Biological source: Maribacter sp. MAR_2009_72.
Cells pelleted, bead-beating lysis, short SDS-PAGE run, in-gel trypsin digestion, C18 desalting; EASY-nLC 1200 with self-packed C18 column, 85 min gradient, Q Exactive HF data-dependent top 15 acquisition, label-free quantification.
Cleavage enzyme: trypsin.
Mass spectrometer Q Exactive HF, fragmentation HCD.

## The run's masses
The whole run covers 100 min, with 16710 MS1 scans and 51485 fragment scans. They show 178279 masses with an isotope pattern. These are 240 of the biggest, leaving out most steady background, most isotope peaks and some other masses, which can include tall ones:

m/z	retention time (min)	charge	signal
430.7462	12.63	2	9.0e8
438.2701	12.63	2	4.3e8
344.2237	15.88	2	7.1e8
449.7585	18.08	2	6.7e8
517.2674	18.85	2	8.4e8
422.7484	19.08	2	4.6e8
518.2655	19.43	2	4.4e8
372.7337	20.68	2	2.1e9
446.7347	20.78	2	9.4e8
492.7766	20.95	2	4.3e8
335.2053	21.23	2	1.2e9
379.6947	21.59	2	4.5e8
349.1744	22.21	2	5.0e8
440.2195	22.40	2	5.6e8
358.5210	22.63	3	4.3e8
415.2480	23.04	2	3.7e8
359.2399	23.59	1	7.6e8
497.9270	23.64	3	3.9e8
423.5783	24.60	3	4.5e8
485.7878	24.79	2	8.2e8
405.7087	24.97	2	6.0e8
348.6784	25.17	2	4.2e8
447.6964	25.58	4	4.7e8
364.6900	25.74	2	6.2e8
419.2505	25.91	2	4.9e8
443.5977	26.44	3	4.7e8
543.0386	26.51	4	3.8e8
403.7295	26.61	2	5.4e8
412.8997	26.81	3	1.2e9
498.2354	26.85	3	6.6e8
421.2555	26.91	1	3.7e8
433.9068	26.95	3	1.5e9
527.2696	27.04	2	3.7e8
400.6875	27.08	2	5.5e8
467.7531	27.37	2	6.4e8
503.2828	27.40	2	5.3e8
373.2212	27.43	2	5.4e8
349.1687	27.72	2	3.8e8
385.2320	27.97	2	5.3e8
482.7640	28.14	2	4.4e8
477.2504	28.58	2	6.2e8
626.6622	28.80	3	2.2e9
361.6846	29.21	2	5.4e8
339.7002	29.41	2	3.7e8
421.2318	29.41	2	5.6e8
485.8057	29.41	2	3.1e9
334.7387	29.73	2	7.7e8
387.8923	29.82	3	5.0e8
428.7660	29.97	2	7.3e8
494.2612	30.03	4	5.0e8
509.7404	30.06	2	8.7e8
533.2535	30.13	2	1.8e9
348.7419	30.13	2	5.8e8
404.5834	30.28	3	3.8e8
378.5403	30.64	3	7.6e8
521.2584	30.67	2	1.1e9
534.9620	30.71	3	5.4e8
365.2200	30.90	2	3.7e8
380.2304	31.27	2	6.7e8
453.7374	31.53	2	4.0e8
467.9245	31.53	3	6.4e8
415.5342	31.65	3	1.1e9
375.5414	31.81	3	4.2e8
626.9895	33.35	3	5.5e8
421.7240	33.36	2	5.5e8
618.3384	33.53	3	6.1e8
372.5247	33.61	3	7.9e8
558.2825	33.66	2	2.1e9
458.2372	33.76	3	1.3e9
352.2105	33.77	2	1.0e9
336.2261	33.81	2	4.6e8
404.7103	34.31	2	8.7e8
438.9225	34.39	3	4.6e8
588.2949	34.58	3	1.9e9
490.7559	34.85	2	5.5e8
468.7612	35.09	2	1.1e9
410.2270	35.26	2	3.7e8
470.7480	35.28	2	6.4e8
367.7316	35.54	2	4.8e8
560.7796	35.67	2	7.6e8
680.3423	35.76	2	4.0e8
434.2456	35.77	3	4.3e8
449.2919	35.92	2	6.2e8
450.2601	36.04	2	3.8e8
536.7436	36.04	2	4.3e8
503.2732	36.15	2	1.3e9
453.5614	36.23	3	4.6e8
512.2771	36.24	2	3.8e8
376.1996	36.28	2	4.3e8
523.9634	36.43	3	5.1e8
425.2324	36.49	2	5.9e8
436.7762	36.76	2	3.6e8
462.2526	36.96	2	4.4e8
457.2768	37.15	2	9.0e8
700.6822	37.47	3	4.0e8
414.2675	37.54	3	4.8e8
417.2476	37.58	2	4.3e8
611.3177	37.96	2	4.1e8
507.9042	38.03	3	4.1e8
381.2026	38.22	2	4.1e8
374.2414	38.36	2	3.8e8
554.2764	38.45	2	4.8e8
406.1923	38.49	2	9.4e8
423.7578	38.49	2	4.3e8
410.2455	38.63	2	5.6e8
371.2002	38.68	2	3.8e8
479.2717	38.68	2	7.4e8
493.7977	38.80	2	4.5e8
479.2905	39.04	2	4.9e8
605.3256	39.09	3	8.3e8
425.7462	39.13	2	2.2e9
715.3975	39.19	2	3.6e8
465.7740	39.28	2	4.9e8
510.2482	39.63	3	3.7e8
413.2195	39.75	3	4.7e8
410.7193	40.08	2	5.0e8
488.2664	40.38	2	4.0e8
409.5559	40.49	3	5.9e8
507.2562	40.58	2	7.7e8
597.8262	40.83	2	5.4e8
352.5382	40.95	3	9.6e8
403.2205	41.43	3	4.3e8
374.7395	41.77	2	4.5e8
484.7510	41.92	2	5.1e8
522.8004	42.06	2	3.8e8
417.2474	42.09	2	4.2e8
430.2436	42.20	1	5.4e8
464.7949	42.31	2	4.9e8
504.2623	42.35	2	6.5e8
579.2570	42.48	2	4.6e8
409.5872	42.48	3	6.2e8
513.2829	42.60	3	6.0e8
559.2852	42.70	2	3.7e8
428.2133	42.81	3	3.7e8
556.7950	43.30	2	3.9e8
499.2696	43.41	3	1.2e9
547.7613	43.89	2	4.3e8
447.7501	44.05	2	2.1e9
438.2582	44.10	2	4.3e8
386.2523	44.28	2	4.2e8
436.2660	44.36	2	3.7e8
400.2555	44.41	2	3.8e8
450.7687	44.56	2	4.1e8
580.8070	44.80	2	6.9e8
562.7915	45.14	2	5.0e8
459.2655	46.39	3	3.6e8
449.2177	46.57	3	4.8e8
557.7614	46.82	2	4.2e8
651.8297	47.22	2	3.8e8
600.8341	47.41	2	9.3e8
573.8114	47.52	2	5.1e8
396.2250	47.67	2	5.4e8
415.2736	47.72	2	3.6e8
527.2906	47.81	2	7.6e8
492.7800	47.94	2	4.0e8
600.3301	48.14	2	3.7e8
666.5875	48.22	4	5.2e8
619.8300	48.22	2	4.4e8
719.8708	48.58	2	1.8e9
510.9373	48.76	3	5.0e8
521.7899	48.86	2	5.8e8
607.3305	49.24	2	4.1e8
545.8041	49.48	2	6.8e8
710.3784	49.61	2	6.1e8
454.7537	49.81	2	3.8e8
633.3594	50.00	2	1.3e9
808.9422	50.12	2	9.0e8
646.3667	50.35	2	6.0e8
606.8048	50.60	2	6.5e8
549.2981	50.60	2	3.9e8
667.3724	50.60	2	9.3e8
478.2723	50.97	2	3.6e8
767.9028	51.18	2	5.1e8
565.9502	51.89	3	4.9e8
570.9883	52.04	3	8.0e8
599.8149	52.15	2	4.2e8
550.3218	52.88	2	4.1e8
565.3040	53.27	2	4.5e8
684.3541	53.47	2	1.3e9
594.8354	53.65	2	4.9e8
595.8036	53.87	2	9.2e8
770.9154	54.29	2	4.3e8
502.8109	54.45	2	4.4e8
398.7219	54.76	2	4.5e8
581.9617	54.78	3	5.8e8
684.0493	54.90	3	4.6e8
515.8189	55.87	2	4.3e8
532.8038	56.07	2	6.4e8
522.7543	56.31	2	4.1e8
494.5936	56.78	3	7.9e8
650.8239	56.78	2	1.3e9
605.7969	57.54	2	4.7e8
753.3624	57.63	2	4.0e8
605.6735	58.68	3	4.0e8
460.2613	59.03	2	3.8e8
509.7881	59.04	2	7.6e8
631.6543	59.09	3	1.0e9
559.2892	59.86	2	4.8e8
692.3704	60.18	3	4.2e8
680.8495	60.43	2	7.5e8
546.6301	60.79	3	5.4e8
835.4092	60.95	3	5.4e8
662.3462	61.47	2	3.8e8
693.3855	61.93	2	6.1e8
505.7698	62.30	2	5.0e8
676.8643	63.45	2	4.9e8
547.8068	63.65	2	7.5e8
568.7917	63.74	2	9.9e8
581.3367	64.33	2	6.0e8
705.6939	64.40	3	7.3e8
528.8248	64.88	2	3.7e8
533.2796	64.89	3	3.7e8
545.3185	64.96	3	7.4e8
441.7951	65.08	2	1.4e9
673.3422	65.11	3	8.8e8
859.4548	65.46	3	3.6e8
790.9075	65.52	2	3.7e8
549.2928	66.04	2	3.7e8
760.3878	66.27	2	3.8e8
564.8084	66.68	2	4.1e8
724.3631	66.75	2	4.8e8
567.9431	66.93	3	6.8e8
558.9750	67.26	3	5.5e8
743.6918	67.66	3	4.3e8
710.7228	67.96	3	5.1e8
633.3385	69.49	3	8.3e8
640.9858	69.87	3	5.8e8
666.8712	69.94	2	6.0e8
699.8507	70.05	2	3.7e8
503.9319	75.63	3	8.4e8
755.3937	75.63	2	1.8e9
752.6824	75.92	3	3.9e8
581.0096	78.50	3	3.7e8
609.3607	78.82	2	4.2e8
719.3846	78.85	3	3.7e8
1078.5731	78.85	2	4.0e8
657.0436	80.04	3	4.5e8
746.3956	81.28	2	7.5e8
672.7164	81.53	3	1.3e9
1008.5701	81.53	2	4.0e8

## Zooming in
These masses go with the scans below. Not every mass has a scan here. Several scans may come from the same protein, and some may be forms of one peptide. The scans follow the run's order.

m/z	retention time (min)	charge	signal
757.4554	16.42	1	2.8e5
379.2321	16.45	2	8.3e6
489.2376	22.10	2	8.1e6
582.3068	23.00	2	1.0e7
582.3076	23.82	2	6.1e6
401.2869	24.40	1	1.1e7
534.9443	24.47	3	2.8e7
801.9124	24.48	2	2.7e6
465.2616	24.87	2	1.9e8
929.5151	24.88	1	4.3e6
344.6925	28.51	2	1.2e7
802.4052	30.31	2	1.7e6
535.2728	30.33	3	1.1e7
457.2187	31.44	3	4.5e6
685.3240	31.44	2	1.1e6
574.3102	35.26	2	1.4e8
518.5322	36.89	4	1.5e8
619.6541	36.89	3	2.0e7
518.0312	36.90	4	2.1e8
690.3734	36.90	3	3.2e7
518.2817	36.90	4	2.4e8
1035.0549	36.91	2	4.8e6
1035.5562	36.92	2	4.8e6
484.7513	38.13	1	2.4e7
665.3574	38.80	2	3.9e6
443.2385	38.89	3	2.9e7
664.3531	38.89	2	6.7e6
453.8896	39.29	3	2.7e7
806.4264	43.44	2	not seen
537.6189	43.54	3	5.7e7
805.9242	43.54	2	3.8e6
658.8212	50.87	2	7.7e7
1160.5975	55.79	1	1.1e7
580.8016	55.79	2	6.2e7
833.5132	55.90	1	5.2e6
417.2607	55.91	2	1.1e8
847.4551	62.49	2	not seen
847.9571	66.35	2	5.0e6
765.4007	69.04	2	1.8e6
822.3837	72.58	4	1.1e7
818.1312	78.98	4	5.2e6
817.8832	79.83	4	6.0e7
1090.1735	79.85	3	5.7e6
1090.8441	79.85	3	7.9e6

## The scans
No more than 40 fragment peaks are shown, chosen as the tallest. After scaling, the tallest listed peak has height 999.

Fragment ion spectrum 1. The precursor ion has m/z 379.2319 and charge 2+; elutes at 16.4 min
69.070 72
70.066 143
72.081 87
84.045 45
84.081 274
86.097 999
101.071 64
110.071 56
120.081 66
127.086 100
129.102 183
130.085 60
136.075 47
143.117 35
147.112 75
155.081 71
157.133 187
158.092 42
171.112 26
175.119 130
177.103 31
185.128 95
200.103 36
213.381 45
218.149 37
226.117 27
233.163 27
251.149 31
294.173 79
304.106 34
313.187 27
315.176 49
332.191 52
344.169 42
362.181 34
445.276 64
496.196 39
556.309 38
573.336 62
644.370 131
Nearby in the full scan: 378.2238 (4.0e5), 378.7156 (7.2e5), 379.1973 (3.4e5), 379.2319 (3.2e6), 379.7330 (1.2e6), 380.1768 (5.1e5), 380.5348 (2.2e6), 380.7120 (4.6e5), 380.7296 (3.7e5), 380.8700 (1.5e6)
Peak labels: 84.045 (imm Q-NH3), 84.081 (imm K-NH3), 86.097 (imm L/I), 101.071 (imm Q), 129.102 (y1-H2O), 130.085 (y1-NH3), 147.112 (y1), 157.133 (a2), 185.128 (b2), 200.103 (internal AQ), 218.149 (y2), 313.187 (b3), 332.191 (y3), 445.276 (y4), 556.309 (y5-NH3), 573.336 (y5), 644.370 (y6)
Putative peptide: IAQLNAK (prob. 99%)

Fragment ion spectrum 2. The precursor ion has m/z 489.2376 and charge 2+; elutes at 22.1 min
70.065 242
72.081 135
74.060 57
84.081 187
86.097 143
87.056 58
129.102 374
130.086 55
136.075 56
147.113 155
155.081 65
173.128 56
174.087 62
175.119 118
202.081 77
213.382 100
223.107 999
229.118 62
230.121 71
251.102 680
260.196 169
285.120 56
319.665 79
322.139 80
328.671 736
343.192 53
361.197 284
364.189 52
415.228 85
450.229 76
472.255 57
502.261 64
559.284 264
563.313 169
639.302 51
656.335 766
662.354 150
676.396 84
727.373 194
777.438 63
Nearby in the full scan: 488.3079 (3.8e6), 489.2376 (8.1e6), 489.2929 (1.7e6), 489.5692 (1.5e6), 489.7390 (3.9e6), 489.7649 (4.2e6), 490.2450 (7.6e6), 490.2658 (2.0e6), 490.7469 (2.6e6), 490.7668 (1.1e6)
Peak labels: 70.065 (imm P), 74.060 (imm T), 136.075 (imm Y), 155.081 (internal PG), 175.119 (y1), 223.107 (a2), 251.102 (b2), 319.665 (y6-H2O(2+)), 322.139 (b3), 328.671 (y6(2+)), 364.189 (y7(2+)), 502.261 (y4), 559.284 (y5), 656.335 (y6), 727.373 (y7)
Putative peptide: SYAPGTPER (prob. 99%)

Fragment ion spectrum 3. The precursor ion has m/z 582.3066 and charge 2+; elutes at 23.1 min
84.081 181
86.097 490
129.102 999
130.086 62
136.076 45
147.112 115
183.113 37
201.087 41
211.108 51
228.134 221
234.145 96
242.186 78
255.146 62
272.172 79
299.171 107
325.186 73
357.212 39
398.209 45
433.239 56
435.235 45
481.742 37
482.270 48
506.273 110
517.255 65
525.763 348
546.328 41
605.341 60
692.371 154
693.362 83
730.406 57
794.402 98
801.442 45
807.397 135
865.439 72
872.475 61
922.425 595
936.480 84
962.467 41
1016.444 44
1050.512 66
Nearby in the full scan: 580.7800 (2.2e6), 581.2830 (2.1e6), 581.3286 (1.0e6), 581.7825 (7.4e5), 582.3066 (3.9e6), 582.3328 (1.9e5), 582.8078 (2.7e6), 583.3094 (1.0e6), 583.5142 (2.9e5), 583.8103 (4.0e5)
Peak labels: 84.081 (imm K-NH3), 86.097 (imm L/I), 129.102 (y1-H2O), 130.086 (y1-NH3), 147.112 (y1), 211.108 (b2-NH3), 228.134 (b2), 234.145 (y2), 299.171 (b3), 433.239 (y4), 517.255 (y10-NH3(2+)), 525.763 (y10(2+)), 546.328 (y5), 693.362 (y6), 730.406 (y7-CH4SO), 794.402 (y7), 801.442 (y8-CH4SO), 865.439 (y8), 936.480 (y9), 1050.512 (y10)
Putative peptide: INAATM[Oxidation]IAQSK (prob. 70%) / INAATM[Oxidation]LAQSK (prob. 25%)
These differ only by I and L, which have the same mass.
Probably mixed in: IKDDSVAYPR [z=2] - 242.186 (b2), 272.172 (y2), 357.212 (b3), 435.235 (y3), 506.273 (y4), 605.341 (y5), 692.371 (y6), 807.397 (y7), 922.425 (y8)

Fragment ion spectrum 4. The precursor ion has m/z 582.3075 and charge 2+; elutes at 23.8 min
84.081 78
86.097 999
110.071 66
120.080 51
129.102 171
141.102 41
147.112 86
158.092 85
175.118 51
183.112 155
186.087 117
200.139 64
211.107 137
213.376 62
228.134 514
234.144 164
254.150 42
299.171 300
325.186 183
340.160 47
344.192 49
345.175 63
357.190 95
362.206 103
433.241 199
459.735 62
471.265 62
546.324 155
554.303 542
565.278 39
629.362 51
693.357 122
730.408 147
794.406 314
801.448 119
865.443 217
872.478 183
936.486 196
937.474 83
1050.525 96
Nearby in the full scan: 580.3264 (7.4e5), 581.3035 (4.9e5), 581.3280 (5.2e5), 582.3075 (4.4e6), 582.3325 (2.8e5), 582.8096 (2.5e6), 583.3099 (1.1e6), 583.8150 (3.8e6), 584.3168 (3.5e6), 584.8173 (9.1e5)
Peak labels: 84.081 (imm K-NH3), 86.097 (imm L/I), 129.102 (y1-H2O), 147.112 (y1), 158.092 (internal NA-CO), 186.087 (internal NA), 200.139 (a2), 211.107 (b2-NH3), 228.134 (b2), 234.144 (y2), 299.171 (b3), 344.192 (y3-H2O), 345.175 (y3-NH3), 362.206 (y3), 433.241 (y4), 459.735 (y9-H2O(2+)), 546.324 (y5), 629.362 (y6-CH4SO), 693.357 (y6), 730.408 (y7-CH4SO), 794.406 (y7), 801.448 (y8-CH4SO), 865.443 (y8), 872.478 (y9-CH4SO), 936.486 (y9), 1050.525 (y10)
Putative peptide: INAATM[Oxidation]IAQSK (prob. 70%) / INAATM[Oxidation]LAQSK (prob. 25%)
These differ only by I and L, which have the same mass.

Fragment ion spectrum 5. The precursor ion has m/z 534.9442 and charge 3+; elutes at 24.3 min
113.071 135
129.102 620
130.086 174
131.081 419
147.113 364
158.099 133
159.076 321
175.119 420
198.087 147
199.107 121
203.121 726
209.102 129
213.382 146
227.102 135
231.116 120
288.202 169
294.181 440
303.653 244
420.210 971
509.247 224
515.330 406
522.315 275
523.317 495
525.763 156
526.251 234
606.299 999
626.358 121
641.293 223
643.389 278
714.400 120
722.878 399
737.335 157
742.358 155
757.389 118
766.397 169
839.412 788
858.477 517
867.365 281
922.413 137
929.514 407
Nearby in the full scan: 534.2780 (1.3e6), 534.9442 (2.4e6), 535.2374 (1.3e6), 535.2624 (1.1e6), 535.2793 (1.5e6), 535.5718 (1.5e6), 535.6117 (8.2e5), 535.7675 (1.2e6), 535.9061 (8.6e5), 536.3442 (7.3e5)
Peak labels: 131.081 (a2), 159.076 (b2), 175.119 (y1), 198.087 (b3-H2O), 288.202 (y2), 515.330 (y4), 626.358 (y5-NH3), 643.389 (y5), 722.878 (y14(2+)), 757.389 (y15-H2O(2+)), 766.397 (y15(2+)), 858.477 (y8), 929.514 (y9)
Putative peptide: ASGTNDKAGSAQNLLR (prob. 99%)

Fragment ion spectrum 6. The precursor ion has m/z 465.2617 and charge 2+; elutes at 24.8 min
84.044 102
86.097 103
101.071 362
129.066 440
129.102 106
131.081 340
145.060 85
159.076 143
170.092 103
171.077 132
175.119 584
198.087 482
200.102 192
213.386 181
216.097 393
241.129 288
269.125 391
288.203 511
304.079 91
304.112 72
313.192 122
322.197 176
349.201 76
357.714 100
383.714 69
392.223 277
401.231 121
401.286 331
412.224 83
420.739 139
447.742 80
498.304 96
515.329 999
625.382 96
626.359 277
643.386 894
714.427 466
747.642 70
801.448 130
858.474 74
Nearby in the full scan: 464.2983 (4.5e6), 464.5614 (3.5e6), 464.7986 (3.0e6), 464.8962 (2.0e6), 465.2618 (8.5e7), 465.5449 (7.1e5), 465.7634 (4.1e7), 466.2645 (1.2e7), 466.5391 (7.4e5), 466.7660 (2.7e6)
Against scan 5, the neutral mass is about 673.30 Da lighter. The peaks in common include that scan's y1, y2, y4, y5 and y8.
Peak labels: 84.044 (imm Q-NH3), 86.097 (imm L/I), 101.071 (a2), 129.066 (b2), 131.081 (internal SA-CO), 145.060 (internal GS), 159.076 (internal SA), 175.119 (y1), 198.087 (b3-H2O), 200.102 (internal AQ), 216.097 (b3), 269.125 (b4-H2O), 288.203 (y2), 322.197 (y5(2+)), 349.201 (y6-NH3(2+)), 357.714 (y6(2+)), 392.223 (y7-H2O(2+)), 401.231 (y7(2+)), 401.286 (y3), 420.739 (y8-H2O(2+)), 498.304 (y4-NH3), 515.329 (y4), 626.359 (y5-NH3), 643.386 (y5), 714.427 (y6), 858.474 (y8)
Putative peptide: AGSAQNLLR (prob. 99%)

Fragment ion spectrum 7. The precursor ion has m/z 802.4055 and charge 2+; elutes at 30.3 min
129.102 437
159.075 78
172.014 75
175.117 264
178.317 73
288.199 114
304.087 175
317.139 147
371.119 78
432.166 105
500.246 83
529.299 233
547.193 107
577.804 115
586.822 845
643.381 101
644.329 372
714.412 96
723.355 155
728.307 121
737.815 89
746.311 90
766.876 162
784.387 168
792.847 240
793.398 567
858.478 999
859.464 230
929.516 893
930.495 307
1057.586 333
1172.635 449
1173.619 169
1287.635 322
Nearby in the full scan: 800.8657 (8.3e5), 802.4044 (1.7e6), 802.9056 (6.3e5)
Relative to scan 5, this peptide measures about 0.99 Da heavier. Recurring here: that scan's b2, y1, y2, y5, y8 and y9. Shifted by that mass, divided by the ion's charge: scan 5's y14(2+) to 723.355, y15(2+) to 766.876.
Peak labels: 159.075 (b2), 175.117 (y1), 288.199 (y2), 317.139 (b4), 432.166 (b5), 529.299 (y10(2+)), 547.193 (b6), 577.804 (y11-H2O(2+)), 586.822 (y11(2+)), 643.381 (y5), 644.329 (y12(2+)), 714.412 (y6), 723.355 (y14(2+)), 728.307 (b8-H2O), 746.311 (b8), 766.876 (y15(2+)), 793.398 (parent-H2O(2+)), 858.478 (y8), 929.516 (y9), 1057.586 (y10), 1172.635 (y11), 1287.635 (y12)
Putative peptide: ASGTN[Deamidated]DKAGSAQNLLR (prob. 99%)

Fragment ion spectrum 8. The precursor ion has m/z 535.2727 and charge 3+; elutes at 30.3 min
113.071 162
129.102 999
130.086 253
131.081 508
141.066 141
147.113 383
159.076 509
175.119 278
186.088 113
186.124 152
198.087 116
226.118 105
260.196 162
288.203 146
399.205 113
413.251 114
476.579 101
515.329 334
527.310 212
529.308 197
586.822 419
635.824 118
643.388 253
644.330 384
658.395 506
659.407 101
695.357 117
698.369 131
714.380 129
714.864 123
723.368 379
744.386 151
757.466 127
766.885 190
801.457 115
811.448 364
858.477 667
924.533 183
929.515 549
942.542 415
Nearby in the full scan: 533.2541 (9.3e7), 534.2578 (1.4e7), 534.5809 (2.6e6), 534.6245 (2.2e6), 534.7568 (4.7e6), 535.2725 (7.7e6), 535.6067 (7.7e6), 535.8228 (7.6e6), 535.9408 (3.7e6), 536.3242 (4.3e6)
Same neutral mass as scan 7, in a different charge state and at about the same time. Shared peaks include that scan's y5, y8, y9, y10(2+), y11(2+), y12(2+), y14(2+) and y15(2+).
Peak labels: 131.081 (a2), 141.066 (b2-H2O), 159.076 (b2), 175.119 (y1), 198.087 (b3-H2O), 288.203 (y2), 515.329 (y4), 529.308 (y10(2+)), 586.822 (y11(2+)), 635.824 (y12-NH3(2+)), 643.388 (y5), 644.330 (y12(2+)), 723.368 (y14(2+)), 766.885 (y15(2+)), 801.457 (y7), 858.477 (y8), 929.515 (y9)
Putative peptide: ASGTN[Deamidated]DKAGSAQNLLR (prob. 99%)

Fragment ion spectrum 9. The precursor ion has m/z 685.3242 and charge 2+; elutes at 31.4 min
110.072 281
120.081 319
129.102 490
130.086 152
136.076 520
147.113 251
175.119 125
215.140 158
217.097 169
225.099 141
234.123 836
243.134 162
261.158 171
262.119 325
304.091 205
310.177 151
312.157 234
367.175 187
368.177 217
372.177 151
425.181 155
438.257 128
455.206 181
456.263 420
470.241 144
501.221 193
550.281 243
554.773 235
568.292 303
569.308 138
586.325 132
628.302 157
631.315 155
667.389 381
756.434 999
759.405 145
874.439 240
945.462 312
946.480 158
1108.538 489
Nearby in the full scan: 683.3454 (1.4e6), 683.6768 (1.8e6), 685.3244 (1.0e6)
Peak labels: 120.081 (imm F), 129.102 (y1-H2O), 130.086 (y1-NH3), 136.076 (imm Y), 147.113 (y1), 234.123 (a2), 262.119 (b2), 310.177 (y2), 425.181 (b3), 554.773 (y9(2+)), 628.302 (y10(2+)), 631.315 (y5), 759.405 (y6), 874.439 (y7), 945.462 (y8), 1108.538 (y9)
Putative peptide: NFYADKGYTYK (prob. 99%)

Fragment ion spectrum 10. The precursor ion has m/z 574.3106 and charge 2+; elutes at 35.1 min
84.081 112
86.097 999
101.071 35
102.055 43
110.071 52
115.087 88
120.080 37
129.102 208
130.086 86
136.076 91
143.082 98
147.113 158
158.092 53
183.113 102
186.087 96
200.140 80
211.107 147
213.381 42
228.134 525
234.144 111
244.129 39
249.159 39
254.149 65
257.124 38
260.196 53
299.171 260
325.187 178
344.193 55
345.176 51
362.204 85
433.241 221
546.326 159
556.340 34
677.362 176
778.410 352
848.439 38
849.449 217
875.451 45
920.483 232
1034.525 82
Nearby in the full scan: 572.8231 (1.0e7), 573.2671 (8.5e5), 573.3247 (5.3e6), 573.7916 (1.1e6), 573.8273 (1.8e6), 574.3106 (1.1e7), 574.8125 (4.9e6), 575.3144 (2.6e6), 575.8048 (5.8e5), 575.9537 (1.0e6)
Peak labels: 84.081 (imm K-NH3), 86.097 (imm L/I), 101.071 (imm Q), 115.087 (internal AA-CO), 129.102 (y1-H2O), 130.086 (y1-NH3), 143.082 (internal AA), 147.113 (y1), 158.092 (internal NA-CO), 186.087 (internal NA), 200.140 (a2), 211.107 (b2-NH3), 228.134 (b2), 234.144 (y2), 244.129 (internal AAT), 257.124 (internal NAA), 299.171 (b3), 344.193 (y3-H2O), 345.176 (y3-NH3), 362.204 (y3), 433.241 (y4), 546.326 (y5), 677.362 (y6), 778.410 (y7), 849.449 (y8), 920.483 (y9), 1034.525 (y10)
Putative peptide: INAATMIAQSK (prob. 70%) / INAATMLAQSK (prob. 25%)
These differ only by I and L, which have the same mass.

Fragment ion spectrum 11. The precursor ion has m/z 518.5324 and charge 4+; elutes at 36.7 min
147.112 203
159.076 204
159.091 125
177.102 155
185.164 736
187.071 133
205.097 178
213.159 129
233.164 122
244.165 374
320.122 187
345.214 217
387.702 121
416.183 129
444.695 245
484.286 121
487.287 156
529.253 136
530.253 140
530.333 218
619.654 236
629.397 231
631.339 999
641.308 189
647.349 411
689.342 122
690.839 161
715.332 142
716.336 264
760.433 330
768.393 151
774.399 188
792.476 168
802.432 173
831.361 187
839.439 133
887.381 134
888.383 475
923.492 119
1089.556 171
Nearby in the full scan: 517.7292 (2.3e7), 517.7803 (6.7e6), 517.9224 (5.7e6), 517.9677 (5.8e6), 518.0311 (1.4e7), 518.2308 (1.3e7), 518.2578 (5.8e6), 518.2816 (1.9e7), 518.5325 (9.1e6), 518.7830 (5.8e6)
Peak labels: 147.112 (y1), 185.164 (a2), 213.159 (b2), 619.654 (y18(3+)), 631.339 (y6), 768.393 (y7), 839.439 (y8)
Putative peptide: IVGETGGKDFILAHPTANTK picked at isotope +2 (prob. 90%)

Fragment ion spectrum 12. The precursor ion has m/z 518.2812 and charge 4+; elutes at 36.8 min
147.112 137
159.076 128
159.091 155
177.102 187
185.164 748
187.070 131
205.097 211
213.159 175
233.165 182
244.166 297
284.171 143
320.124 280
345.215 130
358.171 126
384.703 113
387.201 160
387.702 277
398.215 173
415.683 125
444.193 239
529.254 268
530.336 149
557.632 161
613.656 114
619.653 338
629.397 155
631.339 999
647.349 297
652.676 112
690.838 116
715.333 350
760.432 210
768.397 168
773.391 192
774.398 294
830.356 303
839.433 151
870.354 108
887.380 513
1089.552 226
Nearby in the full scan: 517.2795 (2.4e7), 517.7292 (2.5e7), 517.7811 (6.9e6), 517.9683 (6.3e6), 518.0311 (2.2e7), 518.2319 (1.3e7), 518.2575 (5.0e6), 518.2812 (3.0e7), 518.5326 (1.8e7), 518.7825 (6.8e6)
Peak labels: 147.112 (y1), 185.164 (a2), 213.159 (b2), 358.171 (internal GGKD), 384.703 (y7(2+)), 557.632 (y16(3+)), 619.653 (y18(3+)), 631.339 (y6), 652.676 (y19(3+)), 768.397 (y7), 839.433 (y8)
Putative peptide: IVGETGGKDFILAHPTANTK picked at isotope +1 (prob. 90%)

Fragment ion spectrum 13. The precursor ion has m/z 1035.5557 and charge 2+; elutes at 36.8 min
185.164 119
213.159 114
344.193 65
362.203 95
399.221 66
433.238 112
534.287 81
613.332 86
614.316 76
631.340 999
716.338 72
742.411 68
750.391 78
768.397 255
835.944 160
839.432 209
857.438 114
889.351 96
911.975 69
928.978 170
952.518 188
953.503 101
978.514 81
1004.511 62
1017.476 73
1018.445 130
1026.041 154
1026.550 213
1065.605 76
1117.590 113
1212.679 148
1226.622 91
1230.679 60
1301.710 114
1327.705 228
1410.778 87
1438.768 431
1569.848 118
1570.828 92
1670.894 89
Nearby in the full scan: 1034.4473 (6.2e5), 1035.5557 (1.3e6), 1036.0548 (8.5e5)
Peak labels: 185.164 (a2), 213.159 (b2), 344.193 (y3-H2O), 362.203 (y3), 399.221 (b4), 433.238 (y4), 534.287 (y5), 613.332 (y6-H2O), 614.316 (b7), 631.340 (y6), 742.411 (b8), 750.391 (y7-H2O), 768.397 (y7), 835.944 (y16(2+)), 839.432 (y8), 857.438 (b9), 928.978 (y18(2+)), 952.518 (y9), 953.503 (b19-NH3(2+)), 978.514 (y19(2+)), 1004.511 (b10), 1026.041 (parent-H2O(2+)), 1026.550 (parent-NH3(2+)), 1065.605 (y10), 1117.590 (b11), 1212.679 (y11), 1230.679 (b12), 1301.710 (b13), 1327.705 (y12), 1410.778 (a14), 1438.768 (b14), 1569.848 (y15), 1670.894 (y16)
Putative peptide: IVGETGGKDFILAHPTANTK picked at isotope +1 (prob. 99%)

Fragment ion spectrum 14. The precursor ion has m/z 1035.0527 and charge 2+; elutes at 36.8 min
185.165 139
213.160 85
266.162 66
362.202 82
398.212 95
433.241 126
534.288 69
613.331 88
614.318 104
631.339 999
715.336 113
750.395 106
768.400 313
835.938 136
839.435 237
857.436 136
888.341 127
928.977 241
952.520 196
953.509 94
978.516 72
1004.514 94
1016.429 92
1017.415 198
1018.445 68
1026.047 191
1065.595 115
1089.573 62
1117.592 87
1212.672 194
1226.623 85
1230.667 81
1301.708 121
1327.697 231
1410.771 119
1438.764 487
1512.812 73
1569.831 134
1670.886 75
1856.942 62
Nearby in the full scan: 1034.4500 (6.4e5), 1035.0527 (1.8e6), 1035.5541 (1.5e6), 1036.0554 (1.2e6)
Peak labels: 185.165 (a2), 213.160 (b2), 362.202 (y3), 433.241 (y4), 534.288 (y5), 613.331 (y6-H2O), 614.318 (b7), 631.339 (y6), 750.395 (y7-H2O), 768.400 (y7), 835.938 (y16(2+)), 839.435 (y8), 857.436 (b9), 928.977 (y18(2+)), 952.520 (y9), 978.516 (y19(2+)), 1004.514 (b10), 1026.047 (parent-H2O(2+)), 1065.595 (y10), 1117.592 (b11), 1212.672 (y11), 1230.667 (b12), 1301.708 (b13), 1327.697 (y12), 1410.771 (a14), 1438.764 (b14), 1512.812 (y14), 1569.831 (y15), 1670.886 (y16), 1856.942 (y18)
Putative peptide: IVGETGGKDFILAHPTANTK (prob. 99%)

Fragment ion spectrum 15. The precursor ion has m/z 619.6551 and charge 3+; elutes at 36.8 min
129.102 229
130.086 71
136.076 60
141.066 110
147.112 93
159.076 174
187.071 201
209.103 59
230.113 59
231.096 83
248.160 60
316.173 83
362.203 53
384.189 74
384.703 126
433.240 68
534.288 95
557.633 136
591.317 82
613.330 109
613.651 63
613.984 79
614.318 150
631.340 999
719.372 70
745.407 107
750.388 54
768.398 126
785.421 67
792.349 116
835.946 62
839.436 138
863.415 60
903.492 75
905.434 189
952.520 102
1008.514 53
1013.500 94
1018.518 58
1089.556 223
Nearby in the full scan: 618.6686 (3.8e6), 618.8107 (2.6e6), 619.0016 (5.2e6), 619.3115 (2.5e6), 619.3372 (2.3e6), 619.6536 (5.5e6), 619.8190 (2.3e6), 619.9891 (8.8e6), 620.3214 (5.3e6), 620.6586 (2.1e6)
Relative to scan 14, this peptide measures about 212.15 Da lighter. The two peak together, so the shorter may have broken off the longer in the ion source. Shared peaks include that scan's y3, y4, y5, y6, y7, y8, y9 and y16(2+). Shifted by that mass: scan 14's b10 to 792.349 (b8 here), b11 to 905.434 (b9 here), b12 to 1018.518 (b10 here), b13 to 1089.556 (b11 here).
Peak labels: 129.102 (y1-H2O), 130.086 (y1-NH3), 147.112 (y1), 159.076 (a2), 187.071 (b2), 209.103 (internal AH), 231.096 (internal ET), 248.160 (y2), 316.173 (y6(2+)), 362.203 (y3), 384.189 (internal PTAN), 384.703 (y7(2+)), 433.240 (y4), 534.288 (y5), 557.633 (y16(3+)), 613.330 (y6-H2O), 613.651 (parent-H2O(3+)), 613.984 (parent-NH3(3+)), 614.318 (y6-NH3), 631.340 (y6), 750.388 (y7-H2O), 768.398 (y7), 785.421 (y15(2+)), 792.349 (b8), 835.946 (y16(2+)), 839.436 (y8), 905.434 (b9), 952.520 (y9), 1018.518 (b10), 1089.556 (b11)
Putative peptide: GETGGKDFILAHPTANTK (prob. 99%)

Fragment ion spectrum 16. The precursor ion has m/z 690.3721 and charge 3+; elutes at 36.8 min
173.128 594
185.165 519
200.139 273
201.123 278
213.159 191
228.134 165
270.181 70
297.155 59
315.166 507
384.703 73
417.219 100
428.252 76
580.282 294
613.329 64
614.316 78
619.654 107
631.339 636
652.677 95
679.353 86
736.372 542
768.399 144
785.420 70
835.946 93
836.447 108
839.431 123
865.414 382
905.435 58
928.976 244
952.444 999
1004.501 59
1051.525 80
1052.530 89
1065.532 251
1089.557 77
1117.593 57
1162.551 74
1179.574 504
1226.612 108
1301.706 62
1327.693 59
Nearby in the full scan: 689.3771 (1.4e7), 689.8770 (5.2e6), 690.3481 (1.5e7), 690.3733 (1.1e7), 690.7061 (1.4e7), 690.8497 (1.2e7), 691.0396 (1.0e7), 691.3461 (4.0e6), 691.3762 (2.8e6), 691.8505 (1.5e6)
The same neutral mass as scan 14, at another charge and at about the same time. Recurring here: scan 14's b11, b13, y6, y7, y8, y12, y16(2+) and y18(2+).
Peak labels: 185.165 (a2), 213.159 (b2), 270.181 (b3), 384.703 (y7(2+)), 613.329 (y6-H2O), 614.316 (b7), 619.654 (y18(3+)), 631.339 (y6), 652.677 (y19(3+)), 768.399 (y7), 785.420 (y15(2+)), 835.946 (y16(2+)), 836.447 (y16(2+)+i), 839.431 (y8), 928.976 (y18(2+)), 1004.501 (b10), 1117.593 (b11), 1301.706 (b13), 1327.693 (y12)
Putative peptide: IVGETGGKDFILAHPTANTK (prob. 99%)
Probably mixed in: TVNLSEGVYNQR [z=2] - 201.123 (b2), 315.166 (b3), 417.219 (y3), 428.252 (b4), 580.282 (y4), 679.353 (y5), 736.372 (y6), 865.414 (y7), 952.444 (y8), 1065.532 (y9), 1179.574 (y10)

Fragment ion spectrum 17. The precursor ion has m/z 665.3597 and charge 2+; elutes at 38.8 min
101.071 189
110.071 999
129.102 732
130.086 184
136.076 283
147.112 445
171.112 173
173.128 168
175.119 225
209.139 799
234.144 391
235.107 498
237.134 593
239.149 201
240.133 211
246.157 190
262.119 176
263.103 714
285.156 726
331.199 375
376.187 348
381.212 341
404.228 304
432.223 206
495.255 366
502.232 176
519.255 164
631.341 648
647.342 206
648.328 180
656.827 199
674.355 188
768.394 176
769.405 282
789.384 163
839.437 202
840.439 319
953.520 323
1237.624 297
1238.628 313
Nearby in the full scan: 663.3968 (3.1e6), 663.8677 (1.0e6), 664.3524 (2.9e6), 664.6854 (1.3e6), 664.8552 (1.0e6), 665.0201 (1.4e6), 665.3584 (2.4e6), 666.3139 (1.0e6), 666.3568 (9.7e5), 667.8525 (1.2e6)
Peak labels: 110.071 (imm H), 129.102 (y1-H2O), 130.086 (y1-NH3), 147.112 (y1), 235.107 (a2), 263.103 (b2), 376.187 (b3), 631.341 (y6), 768.394 (y7), 839.437 (y8), 840.439 (y8+i)
Putative peptide: DFILAHPTANTK picked at isotope +2 (prob. 99%)

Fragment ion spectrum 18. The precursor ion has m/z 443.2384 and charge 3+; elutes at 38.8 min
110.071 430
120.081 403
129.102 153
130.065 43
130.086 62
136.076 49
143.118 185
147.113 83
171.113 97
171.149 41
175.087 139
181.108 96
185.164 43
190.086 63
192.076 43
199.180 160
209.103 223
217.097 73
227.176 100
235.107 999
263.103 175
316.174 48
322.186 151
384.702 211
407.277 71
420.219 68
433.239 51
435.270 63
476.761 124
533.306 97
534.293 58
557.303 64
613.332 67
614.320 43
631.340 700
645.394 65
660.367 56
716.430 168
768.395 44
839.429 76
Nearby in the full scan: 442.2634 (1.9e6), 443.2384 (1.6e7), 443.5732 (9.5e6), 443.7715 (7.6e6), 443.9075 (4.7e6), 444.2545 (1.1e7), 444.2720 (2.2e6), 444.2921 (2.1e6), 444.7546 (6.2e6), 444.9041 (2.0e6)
Relative to scan 15, the neutral mass is about 529.25 Da lighter. Recurring here: scan 15's y1, y4, y5, y6, y6(2+), y7, y7(2+) and y8. Shifted by that mass: that scan's b8 to 263.103 (b2 here).
Peak labels: 110.071 (imm H), 120.081 (imm F), 129.102 (y1-H2O), 130.086 (y1-NH3), 147.113 (y1), 181.108 (internal AH-CO), 199.180 (internal IL-CO), 209.103 (internal AH), 227.176 (internal IL), 235.107 (a2), 263.103 (b2), 316.174 (y6(2+)), 322.186 (internal LAH), 384.702 (y7(2+)), 420.219 (y8(2+)), 433.239 (y4), 435.270 (internal ILAH), 476.761 (y9(2+)), 533.306 (y10(2+)), 534.293 (y5), 613.332 (y6-H2O), 614.320 (y6-NH3), 631.340 (y6), 768.395 (y7), 839.429 (y8)
Putative peptide: DFILAHPTANTK (prob. 99%)

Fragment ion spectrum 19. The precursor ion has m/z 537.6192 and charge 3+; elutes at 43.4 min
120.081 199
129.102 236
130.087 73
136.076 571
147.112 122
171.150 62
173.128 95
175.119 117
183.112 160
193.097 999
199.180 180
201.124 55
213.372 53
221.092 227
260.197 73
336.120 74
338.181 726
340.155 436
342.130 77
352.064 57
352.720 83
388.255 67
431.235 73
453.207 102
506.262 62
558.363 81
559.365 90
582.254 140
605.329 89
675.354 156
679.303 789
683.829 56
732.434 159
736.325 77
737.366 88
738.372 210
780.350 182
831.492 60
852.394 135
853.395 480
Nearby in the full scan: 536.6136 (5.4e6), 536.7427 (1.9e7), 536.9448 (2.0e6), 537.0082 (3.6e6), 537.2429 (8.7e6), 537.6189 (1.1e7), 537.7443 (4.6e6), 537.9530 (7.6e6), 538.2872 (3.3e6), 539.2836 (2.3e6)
Peak labels: 120.081 (imm F), 136.076 (imm Y), 173.128 (internal VT-CO), 175.119 (y1), 183.112 (internal VT-H2O), 199.180 (a2), 201.124 (internal VT), 338.181 (y2), 340.155 (y5(2+)), 342.130 (internal PED), 453.207 (y3), 506.262 (internal KETF), 582.254 (y4), 679.303 (y5), 683.829 (y11-H2O(2+)), 732.434 (b6), 780.350 (y6), 831.492 (b7)
Putative peptide: LIKETFVTPEDYR (prob. 99%)

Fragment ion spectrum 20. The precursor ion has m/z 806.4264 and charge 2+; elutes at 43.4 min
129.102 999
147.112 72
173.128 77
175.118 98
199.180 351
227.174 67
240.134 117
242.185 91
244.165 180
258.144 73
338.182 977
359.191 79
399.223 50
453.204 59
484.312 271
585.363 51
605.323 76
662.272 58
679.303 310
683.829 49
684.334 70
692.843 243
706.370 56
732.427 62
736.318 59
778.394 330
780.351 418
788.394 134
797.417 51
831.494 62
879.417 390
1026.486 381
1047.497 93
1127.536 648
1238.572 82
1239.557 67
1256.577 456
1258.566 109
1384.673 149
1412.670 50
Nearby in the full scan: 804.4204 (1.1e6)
Peak labels: 175.118 (y1), 199.180 (a2), 227.174 (b2), 240.134 (internal KE-H2O), 242.185 (internal IK), 258.144 (internal KE), 338.182 (y2), 359.191 (internal KET), 453.204 (y3), 484.312 (b4), 585.363 (b5), 662.272 (y5-NH3), 679.303 (y5), 683.829 (y11-H2O(2+)), 684.334 (y11-H2O(2+)+i), 692.843 (y11(2+)), 732.427 (b6), 780.351 (y6), 797.417 (parent-NH3(2+)), 831.494 (b7), 879.417 (y7), 1026.486 (y8), 1127.536 (y9), 1238.572 (y10-H2O), 1239.557 (y10-NH3), 1256.577 (y10), 1384.673 (y11)
Putative peptide: LIKETFVTPEDYR picked at isotope +1 (prob. 99%)

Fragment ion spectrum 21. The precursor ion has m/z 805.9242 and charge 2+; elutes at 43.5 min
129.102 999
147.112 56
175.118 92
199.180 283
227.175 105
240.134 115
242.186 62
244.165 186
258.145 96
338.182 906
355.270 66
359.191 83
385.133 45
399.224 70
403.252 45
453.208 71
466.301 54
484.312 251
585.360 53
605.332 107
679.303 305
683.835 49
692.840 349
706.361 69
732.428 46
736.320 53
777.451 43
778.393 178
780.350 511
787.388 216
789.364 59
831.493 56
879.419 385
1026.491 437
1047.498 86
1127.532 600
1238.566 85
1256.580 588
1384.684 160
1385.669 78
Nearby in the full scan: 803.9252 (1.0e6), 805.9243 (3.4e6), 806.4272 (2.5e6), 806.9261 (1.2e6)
The same neutral mass as scan 19, in a different charge state and at about the same time. The peaks in common include that scan's b6, b7, y1, y2, y3, y5 and y6.
Peak labels: 175.118 (y1), 199.180 (a2), 227.175 (b2), 240.134 (internal KE-H2O), 242.186 (internal IK), 258.145 (internal KE), 338.182 (y2), 355.270 (b3), 359.191 (internal KET), 453.208 (y3), 466.301 (b4-H2O), 484.312 (b4), 585.360 (b5), 679.303 (y5), 683.835 (y11-H2O(2+)), 692.840 (y11(2+)), 732.428 (b6), 780.350 (y6), 831.493 (b7), 879.419 (y7), 1026.491 (y8), 1127.532 (y9), 1238.566 (y10-H2O), 1256.580 (y10), 1384.684 (y11)
Putative peptide: LIKETFVTPEDYR (prob. 99%)

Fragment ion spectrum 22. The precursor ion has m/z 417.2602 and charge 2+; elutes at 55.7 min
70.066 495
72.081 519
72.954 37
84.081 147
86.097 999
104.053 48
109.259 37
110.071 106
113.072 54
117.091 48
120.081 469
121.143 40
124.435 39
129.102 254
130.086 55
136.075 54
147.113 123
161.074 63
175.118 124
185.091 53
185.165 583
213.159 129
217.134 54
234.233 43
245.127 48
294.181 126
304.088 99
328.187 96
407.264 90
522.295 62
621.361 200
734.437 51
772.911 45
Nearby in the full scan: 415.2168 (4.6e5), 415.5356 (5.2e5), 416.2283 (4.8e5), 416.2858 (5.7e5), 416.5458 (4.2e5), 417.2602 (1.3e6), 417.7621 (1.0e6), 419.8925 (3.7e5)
Peak labels: 72.081 (imm V), 84.081 (imm K-NH3), 86.097 (imm L/I), 120.081 (imm F), 129.102 (y1-H2O), 130.086 (y1-NH3), 147.113 (y1), 185.165 (a2), 213.159 (b2), 294.181 (y2), 328.187 (internal IVD), 407.264 (y3), 522.295 (y4), 621.361 (y5), 734.437 (y6)
Putative peptide: VIVDIFK (prob. 99%)

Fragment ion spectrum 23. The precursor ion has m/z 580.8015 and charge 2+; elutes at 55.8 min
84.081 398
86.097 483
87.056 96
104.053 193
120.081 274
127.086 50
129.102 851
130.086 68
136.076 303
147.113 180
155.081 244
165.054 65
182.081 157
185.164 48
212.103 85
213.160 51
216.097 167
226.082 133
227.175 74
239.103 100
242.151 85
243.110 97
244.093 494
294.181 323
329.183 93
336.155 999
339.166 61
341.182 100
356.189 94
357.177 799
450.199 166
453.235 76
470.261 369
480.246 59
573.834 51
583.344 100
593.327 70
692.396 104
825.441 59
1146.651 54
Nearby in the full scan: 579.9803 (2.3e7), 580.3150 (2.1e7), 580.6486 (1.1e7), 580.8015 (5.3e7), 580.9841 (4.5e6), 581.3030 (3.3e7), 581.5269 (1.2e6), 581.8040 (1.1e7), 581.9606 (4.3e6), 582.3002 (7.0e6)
Peak labels: 86.097 (imm L/I), 87.056 (a1), 127.086 (internal PG-CO), 136.076 (imm Y), 155.081 (internal PG), 182.081 (y1), 212.103 (internal NP), 216.097 (a2), 226.082 (b2-H2O), 227.175 (internal LL), 239.103 (y2), 242.151 (internal IQ), 243.110 (internal QN), 244.093 (b2), 329.183 (a3), 336.155 (y3), 339.166 (b3-H2O), 357.177 (b3), 450.199 (y4), 453.235 (b4-NH3), 470.261 (b4), 583.344 (b5), 825.441 (b7)
Putative peptide: NELLIQNPGY (prob. 99%)

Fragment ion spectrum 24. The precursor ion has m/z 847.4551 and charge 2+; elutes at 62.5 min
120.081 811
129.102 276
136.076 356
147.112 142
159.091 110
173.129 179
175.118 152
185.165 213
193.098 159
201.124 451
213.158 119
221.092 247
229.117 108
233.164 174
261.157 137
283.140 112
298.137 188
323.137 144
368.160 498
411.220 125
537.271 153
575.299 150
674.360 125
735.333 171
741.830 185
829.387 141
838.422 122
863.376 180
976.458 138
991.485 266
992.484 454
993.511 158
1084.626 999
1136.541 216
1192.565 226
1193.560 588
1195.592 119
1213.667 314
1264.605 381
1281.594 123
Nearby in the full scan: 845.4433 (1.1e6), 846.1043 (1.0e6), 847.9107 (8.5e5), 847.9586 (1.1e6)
Peak labels: 120.081 (imm F), 129.102 (y1-H2O), 136.076 (imm Y), 147.112 (y1), 193.098 (a2), 221.092 (b2), 368.160 (b3), 674.360 (y6), 1084.626 (y10), 1213.667 (y11)
Putative peptide: GYFIEPTVILTTDPK (prob. 90%)

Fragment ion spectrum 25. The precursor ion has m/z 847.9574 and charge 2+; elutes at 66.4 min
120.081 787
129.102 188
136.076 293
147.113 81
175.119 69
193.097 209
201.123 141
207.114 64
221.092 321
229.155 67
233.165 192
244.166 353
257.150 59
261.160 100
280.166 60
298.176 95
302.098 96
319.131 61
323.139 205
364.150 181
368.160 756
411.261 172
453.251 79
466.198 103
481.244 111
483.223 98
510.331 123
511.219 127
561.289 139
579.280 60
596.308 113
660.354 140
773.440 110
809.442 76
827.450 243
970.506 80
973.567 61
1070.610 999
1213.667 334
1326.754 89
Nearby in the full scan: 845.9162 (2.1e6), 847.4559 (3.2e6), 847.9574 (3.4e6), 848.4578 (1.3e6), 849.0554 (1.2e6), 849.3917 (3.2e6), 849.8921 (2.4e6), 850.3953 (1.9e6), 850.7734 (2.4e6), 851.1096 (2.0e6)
Peak labels: 120.081 (imm F), 129.102 (y1-H2O), 136.076 (imm Y), 147.113 (y1), 193.097 (a2), 201.123 (internal TV), 221.092 (b2), 233.165 (internal FI-CO), 244.166 (y2), 261.160 (internal FI), 280.166 (internal PTV-H2O), 298.176 (internal PTV), 368.160 (b3), 411.261 (internal PTVI), 453.251 (a4), 481.244 (b4), 561.289 (y5), 1213.667 (y11), 1326.754 (y12)
Putative peptide: GYFIEPTVILTTDPK picked at isotope +1 (prob. 90%)

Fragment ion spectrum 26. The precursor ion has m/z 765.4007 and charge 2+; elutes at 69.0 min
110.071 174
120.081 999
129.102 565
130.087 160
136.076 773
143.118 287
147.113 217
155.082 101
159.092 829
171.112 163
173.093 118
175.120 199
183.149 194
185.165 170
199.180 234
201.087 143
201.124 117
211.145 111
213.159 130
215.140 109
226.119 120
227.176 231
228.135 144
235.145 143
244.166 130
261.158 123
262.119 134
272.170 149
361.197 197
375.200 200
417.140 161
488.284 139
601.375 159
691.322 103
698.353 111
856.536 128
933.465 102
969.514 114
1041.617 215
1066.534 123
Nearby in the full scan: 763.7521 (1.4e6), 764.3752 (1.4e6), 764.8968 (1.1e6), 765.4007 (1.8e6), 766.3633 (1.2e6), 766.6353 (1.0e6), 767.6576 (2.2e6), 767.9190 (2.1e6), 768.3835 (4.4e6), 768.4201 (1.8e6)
Peak labels: 129.102 (y1-H2O), 130.087 (y1-NH3), 147.113 (y1), 159.092 (imm W), 261.158 (y2), 375.200 (y3), 417.140 (b3), 488.284 (y4), 601.375 (y5), 856.536 (y8), 1041.617 (y10)
Putative peptide: DDWAGQAAILLNNK picked at isotope +1 (prob. 90%)

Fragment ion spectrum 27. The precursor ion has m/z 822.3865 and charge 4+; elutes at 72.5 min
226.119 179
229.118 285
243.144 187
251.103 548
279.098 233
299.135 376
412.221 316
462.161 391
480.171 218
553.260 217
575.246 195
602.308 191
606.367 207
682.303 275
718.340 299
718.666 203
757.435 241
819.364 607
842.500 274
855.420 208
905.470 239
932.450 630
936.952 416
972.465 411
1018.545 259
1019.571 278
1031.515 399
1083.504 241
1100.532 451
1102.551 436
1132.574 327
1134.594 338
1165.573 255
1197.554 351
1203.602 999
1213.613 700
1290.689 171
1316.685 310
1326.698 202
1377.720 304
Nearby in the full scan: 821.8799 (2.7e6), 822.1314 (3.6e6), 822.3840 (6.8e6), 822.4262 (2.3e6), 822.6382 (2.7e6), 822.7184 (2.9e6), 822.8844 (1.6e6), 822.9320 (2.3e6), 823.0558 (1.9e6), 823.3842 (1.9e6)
Peak labels: 553.260 (y5), 602.308 (y11(2+)), 682.303 (y6), 718.340 (y19(3+)), 819.364 (y7), 932.450 (y8), 1031.515 (y9), 1102.551 (y10), 1197.554 (y22(2+)), 1203.602 (y11), 1316.685 (y12)
Putative peptide: ADIDSFNKPGSPEDM[Oxidation]SNFITAVIHEGSFDK picked at isotope +2 (prob. 85%)

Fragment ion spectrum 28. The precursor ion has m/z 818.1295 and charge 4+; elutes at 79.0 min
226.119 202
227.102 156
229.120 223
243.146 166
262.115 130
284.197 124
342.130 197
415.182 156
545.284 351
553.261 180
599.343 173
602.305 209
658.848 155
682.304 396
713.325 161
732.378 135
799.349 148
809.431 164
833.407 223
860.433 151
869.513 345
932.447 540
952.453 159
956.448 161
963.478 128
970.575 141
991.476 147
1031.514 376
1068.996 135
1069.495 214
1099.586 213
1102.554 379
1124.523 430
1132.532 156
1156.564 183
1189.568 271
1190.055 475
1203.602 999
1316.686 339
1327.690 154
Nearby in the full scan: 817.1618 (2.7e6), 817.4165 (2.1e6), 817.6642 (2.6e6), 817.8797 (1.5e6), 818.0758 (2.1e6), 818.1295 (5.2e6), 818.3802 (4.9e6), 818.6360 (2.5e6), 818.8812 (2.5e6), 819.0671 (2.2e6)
Peak labels: 227.102 (internal PE), 229.120 (internal DI), 243.146 (internal NK), 284.197 (internal AVI), 342.130 (internal PED), 415.182 (b4), 553.261 (y5), 602.305 (y11(2+)), 658.848 (y12(2+)), 682.304 (y6), 713.325 (y19(3+)), 732.378 (y13(2+)), 833.407 (y15(2+)), 932.447 (y8), 952.453 (y26(3+)), 956.448 (y17(2+)), 1031.514 (y9), 1069.495 (y19(2+)), 1102.554 (y10), 1132.532 (b11), 1190.055 (y22(2+)), 1203.602 (y11), 1316.686 (y12)
Putative peptide: ADIDSFNKPGSPEDMSN[Deamidated]FITAVIHEGSFDK (prob. 85%)

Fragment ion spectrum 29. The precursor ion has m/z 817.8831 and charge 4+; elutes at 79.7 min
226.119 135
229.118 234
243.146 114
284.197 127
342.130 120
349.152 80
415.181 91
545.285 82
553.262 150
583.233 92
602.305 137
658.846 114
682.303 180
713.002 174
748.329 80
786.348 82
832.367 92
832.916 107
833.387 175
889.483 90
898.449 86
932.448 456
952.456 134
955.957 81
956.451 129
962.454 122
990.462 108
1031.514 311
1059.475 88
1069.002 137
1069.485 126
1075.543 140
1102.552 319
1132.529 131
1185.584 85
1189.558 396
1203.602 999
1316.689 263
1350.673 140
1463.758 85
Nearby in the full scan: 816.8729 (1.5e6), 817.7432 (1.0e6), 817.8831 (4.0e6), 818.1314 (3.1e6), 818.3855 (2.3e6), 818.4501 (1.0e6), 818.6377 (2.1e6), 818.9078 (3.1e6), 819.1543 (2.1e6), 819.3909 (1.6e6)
Compared with scan 28, this peptide measures about 0.99 Da lighter. Recurring here: that scan's y6, y8, y9, y10, y11, y11(2+), y12 and y12(2+). Moved by the same mass, divided by the ion's charge: scan 28's y15(2+) to 832.916, y17(2+) to 955.957, y19(2+) to 1069.002, y19(3+) to 713.002, y22(2+) to 1189.558.
Peak labels: 229.118 (internal DI), 243.146 (internal NK), 284.197 (internal AVI), 342.130 (internal PED), 349.152 (internal SFN), 415.181 (b4), 553.262 (y5), 583.233 (internal PGSPED), 602.305 (y11(2+)), 658.846 (y12(2+)), 682.303 (y6), 713.002 (y19(3+)), 832.916 (y15(2+)), 898.449 (y16(2+)), 932.448 (y8), 955.957 (y17(2+)), 956.451 (y17(2+)+i), 990.462 (y27(3+)), 1031.514 (y9), 1069.002 (y19(2+)), 1102.552 (y10), 1132.529 (b11), 1185.584 (y11-H2O), 1189.558 (y22(2+)), 1203.602 (y11), 1316.689 (y12), 1463.758 (y13)
Putative peptide: ADIDSFNKPGSPEDMSNFITAVIHEGSFDK (prob. 99%)

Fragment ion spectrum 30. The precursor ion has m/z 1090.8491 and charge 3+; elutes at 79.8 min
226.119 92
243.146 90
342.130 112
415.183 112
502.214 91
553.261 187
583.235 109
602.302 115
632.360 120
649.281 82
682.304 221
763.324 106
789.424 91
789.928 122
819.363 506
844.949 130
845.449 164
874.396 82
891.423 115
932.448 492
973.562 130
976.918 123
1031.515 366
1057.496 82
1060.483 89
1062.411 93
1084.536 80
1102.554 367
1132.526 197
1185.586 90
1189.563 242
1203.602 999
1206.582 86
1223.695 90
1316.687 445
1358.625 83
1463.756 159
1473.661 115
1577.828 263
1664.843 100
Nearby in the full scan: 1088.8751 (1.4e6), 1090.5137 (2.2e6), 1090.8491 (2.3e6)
Peak labels: 243.146 (internal NK), 342.130 (internal PED), 415.183 (b4), 502.214 (b5), 553.261 (y5), 583.235 (internal PGSPED), 602.302 (y11(2+)), 649.281 (b6), 682.304 (y6), 763.324 (b7), 819.363 (y7), 874.396 (b8-NH3), 891.423 (b8), 932.448 (y8), 976.918 (b18(2+)), 1031.515 (y9), 1060.483 (y19-NH3(2+)), 1084.536 (y10-H2O), 1102.554 (y10), 1132.526 (b11), 1185.586 (y11-H2O), 1189.563 (y22(2+)), 1203.602 (y11), 1316.687 (y12), 1358.625 (b13), 1463.756 (y13), 1473.661 (b14), 1664.843 (y15)
Putative peptide: ADIDSFNKPGSPEDMSNFITAVIHEGSFDK picked at isotope +2 (prob. 99%)

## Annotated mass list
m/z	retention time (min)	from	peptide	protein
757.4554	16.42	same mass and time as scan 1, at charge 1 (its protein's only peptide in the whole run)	IAQLNAK	3-oxoacyl-[acyl-carrier protein] reductase (A0ABY0UR40) (rests on one peptide)
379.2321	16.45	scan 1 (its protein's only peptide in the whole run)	IAQLNAK	3-oxoacyl-[acyl-carrier protein] reductase (A0ABY0UR40) (rests on one peptide)
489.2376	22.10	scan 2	SYAPGTPER	a variant or close relative of L-glutamate gamma-semialdehyde dehydrogenase (A0A1H4JE83)
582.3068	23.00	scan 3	INAATM[Oxidation]IAQSK (I or L uncertain)	L-glutamate gamma-semialdehyde dehydrogenase (A0A1H4JE83)
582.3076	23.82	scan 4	INAATM[Oxidation]IAQSK (I or L uncertain)	L-glutamate gamma-semialdehyde dehydrogenase (A0A1H4JE83)
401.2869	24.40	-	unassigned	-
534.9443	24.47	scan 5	ASGTNDKAGSAQNLLR	L-glutamate gamma-semialdehyde dehydrogenase (A0A1H4JE83)
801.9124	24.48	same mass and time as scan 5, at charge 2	ASGTNDKAGSAQNLLR	L-glutamate gamma-semialdehyde dehydrogenase (A0A1H4JE83)
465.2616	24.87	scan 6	AGSAQNLLR	L-glutamate gamma-semialdehyde dehydrogenase (A0A1H4JE83)
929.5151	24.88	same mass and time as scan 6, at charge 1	AGSAQNLLR	L-glutamate gamma-semialdehyde dehydrogenase (A0A1H4JE83)
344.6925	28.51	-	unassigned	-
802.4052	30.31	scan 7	ASGTN[Deamidated]DKAGSAQNLLR	L-glutamate gamma-semialdehyde dehydrogenase (A0A1H4JE83)
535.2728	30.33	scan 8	ASGTN[Deamidated]DKAGSAQNLLR	L-glutamate gamma-semialdehyde dehydrogenase (A0A1H4JE83)
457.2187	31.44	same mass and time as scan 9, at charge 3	NFYADKGYTYK	-
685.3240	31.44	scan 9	NFYADKGYTYK	-
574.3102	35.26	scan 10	INAATMIAQSK (I or L uncertain)	L-glutamate gamma-semialdehyde dehydrogenase (A0A1H4JE83)
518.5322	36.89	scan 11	IVGETGGKDFILAHPTANTK picked at isotope +2	L-glutamate gamma-semialdehyde dehydrogenase (A0A1H4JE83)
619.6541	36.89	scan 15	GETGGKDFILAHPTANTK	L-glutamate gamma-semialdehyde dehydrogenase (A0A1H4JE83)
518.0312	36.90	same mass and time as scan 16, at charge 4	IVGETGGKDFILAHPTANTK	L-glutamate gamma-semialdehyde dehydrogenase (A0A1H4JE83)
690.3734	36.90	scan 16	IVGETGGKDFILAHPTANTK	L-glutamate gamma-semialdehyde dehydrogenase (A0A1H4JE83)
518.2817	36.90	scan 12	IVGETGGKDFILAHPTANTK picked at isotope +1	L-glutamate gamma-semialdehyde dehydrogenase (A0A1H4JE83)
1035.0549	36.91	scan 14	IVGETGGKDFILAHPTANTK	L-glutamate gamma-semialdehyde dehydrogenase (A0A1H4JE83)
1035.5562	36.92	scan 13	IVGETGGKDFILAHPTANTK picked at isotope +1	L-glutamate gamma-semialdehyde dehydrogenase (A0A1H4JE83)
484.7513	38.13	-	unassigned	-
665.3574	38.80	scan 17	DFILAHPTANTK picked at isotope +2	L-glutamate gamma-semialdehyde dehydrogenase (A0A1H4JE83)
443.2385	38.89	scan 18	DFILAHPTANTK	L-glutamate gamma-semialdehyde dehydrogenase (A0A1H4JE83)
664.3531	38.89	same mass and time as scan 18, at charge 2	DFILAHPTANTK	L-glutamate gamma-semialdehyde dehydrogenase (A0A1H4JE83)
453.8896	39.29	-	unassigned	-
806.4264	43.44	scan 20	LIKETFVTPEDYR picked at isotope +1	a variant or close relative of L-glutamate gamma-semialdehyde dehydrogenase (A0A1H4JE83)
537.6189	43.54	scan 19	LIKETFVTPEDYR	a variant or close relative of L-glutamate gamma-semialdehyde dehydrogenase (A0A1H4JE83)
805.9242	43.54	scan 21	LIKETFVTPEDYR	a variant or close relative of L-glutamate gamma-semialdehyde dehydrogenase (A0A1H4JE83)
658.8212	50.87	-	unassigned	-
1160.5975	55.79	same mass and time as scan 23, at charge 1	NELLIQNPGY	-
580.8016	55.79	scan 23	NELLIQNPGY	-
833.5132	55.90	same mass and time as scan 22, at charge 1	VIVDIFK	L-glutamate gamma-semialdehyde dehydrogenase (A0A1H4JE83)
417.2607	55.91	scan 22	VIVDIFK	L-glutamate gamma-semialdehyde dehydrogenase (A0A1H4JE83)
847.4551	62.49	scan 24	GYFIEPTVILTTDPK	L-glutamate gamma-semialdehyde dehydrogenase (A0A1H4JE83)
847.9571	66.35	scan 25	GYFIEPTVILTTDPK picked at isotope +1	L-glutamate gamma-semialdehyde dehydrogenase (A0A1H4JE83)
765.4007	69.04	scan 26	DDWAGQAAILLNNK picked at isotope +1	-
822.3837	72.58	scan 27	ADIDSFNKPGSPEDM[Oxidation]SNFITAVIHEGSFDK picked at isotope +2	L-glutamate gamma-semialdehyde dehydrogenase (A0A1H4JE83)
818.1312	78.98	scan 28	ADIDSFNKPGSPEDMSN[Deamidated]FITAVIHEGSFDK	L-glutamate gamma-semialdehyde dehydrogenase (A0A1H4JE83)
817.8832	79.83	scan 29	ADIDSFNKPGSPEDMSNFITAVIHEGSFDK	L-glutamate gamma-semialdehyde dehydrogenase (A0A1H4JE83)
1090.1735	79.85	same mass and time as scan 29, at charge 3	ADIDSFNKPGSPEDMSNFITAVIHEGSFDK	L-glutamate gamma-semialdehyde dehydrogenase (A0A1H4JE83)
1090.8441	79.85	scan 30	ADIDSFNKPGSPEDMSNFITAVIHEGSFDK picked at isotope +2	L-glutamate gamma-semialdehyde dehydrogenase (A0A1H4JE83)

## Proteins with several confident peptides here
- Scans 2, 3, 4, 5, 6, 7, 8, 10, 11, 12, 13, 14, 15, 16, 17, 18, 19, 20, 21, 22, 24, 25, 27, 28, 29 and 30: 11 peptides of L-glutamate gamma-semialdehyde dehydrogenase (SAMN05192540_0309, A0A1H4JE83, Maribacter dokdonensis) or of its close relatives.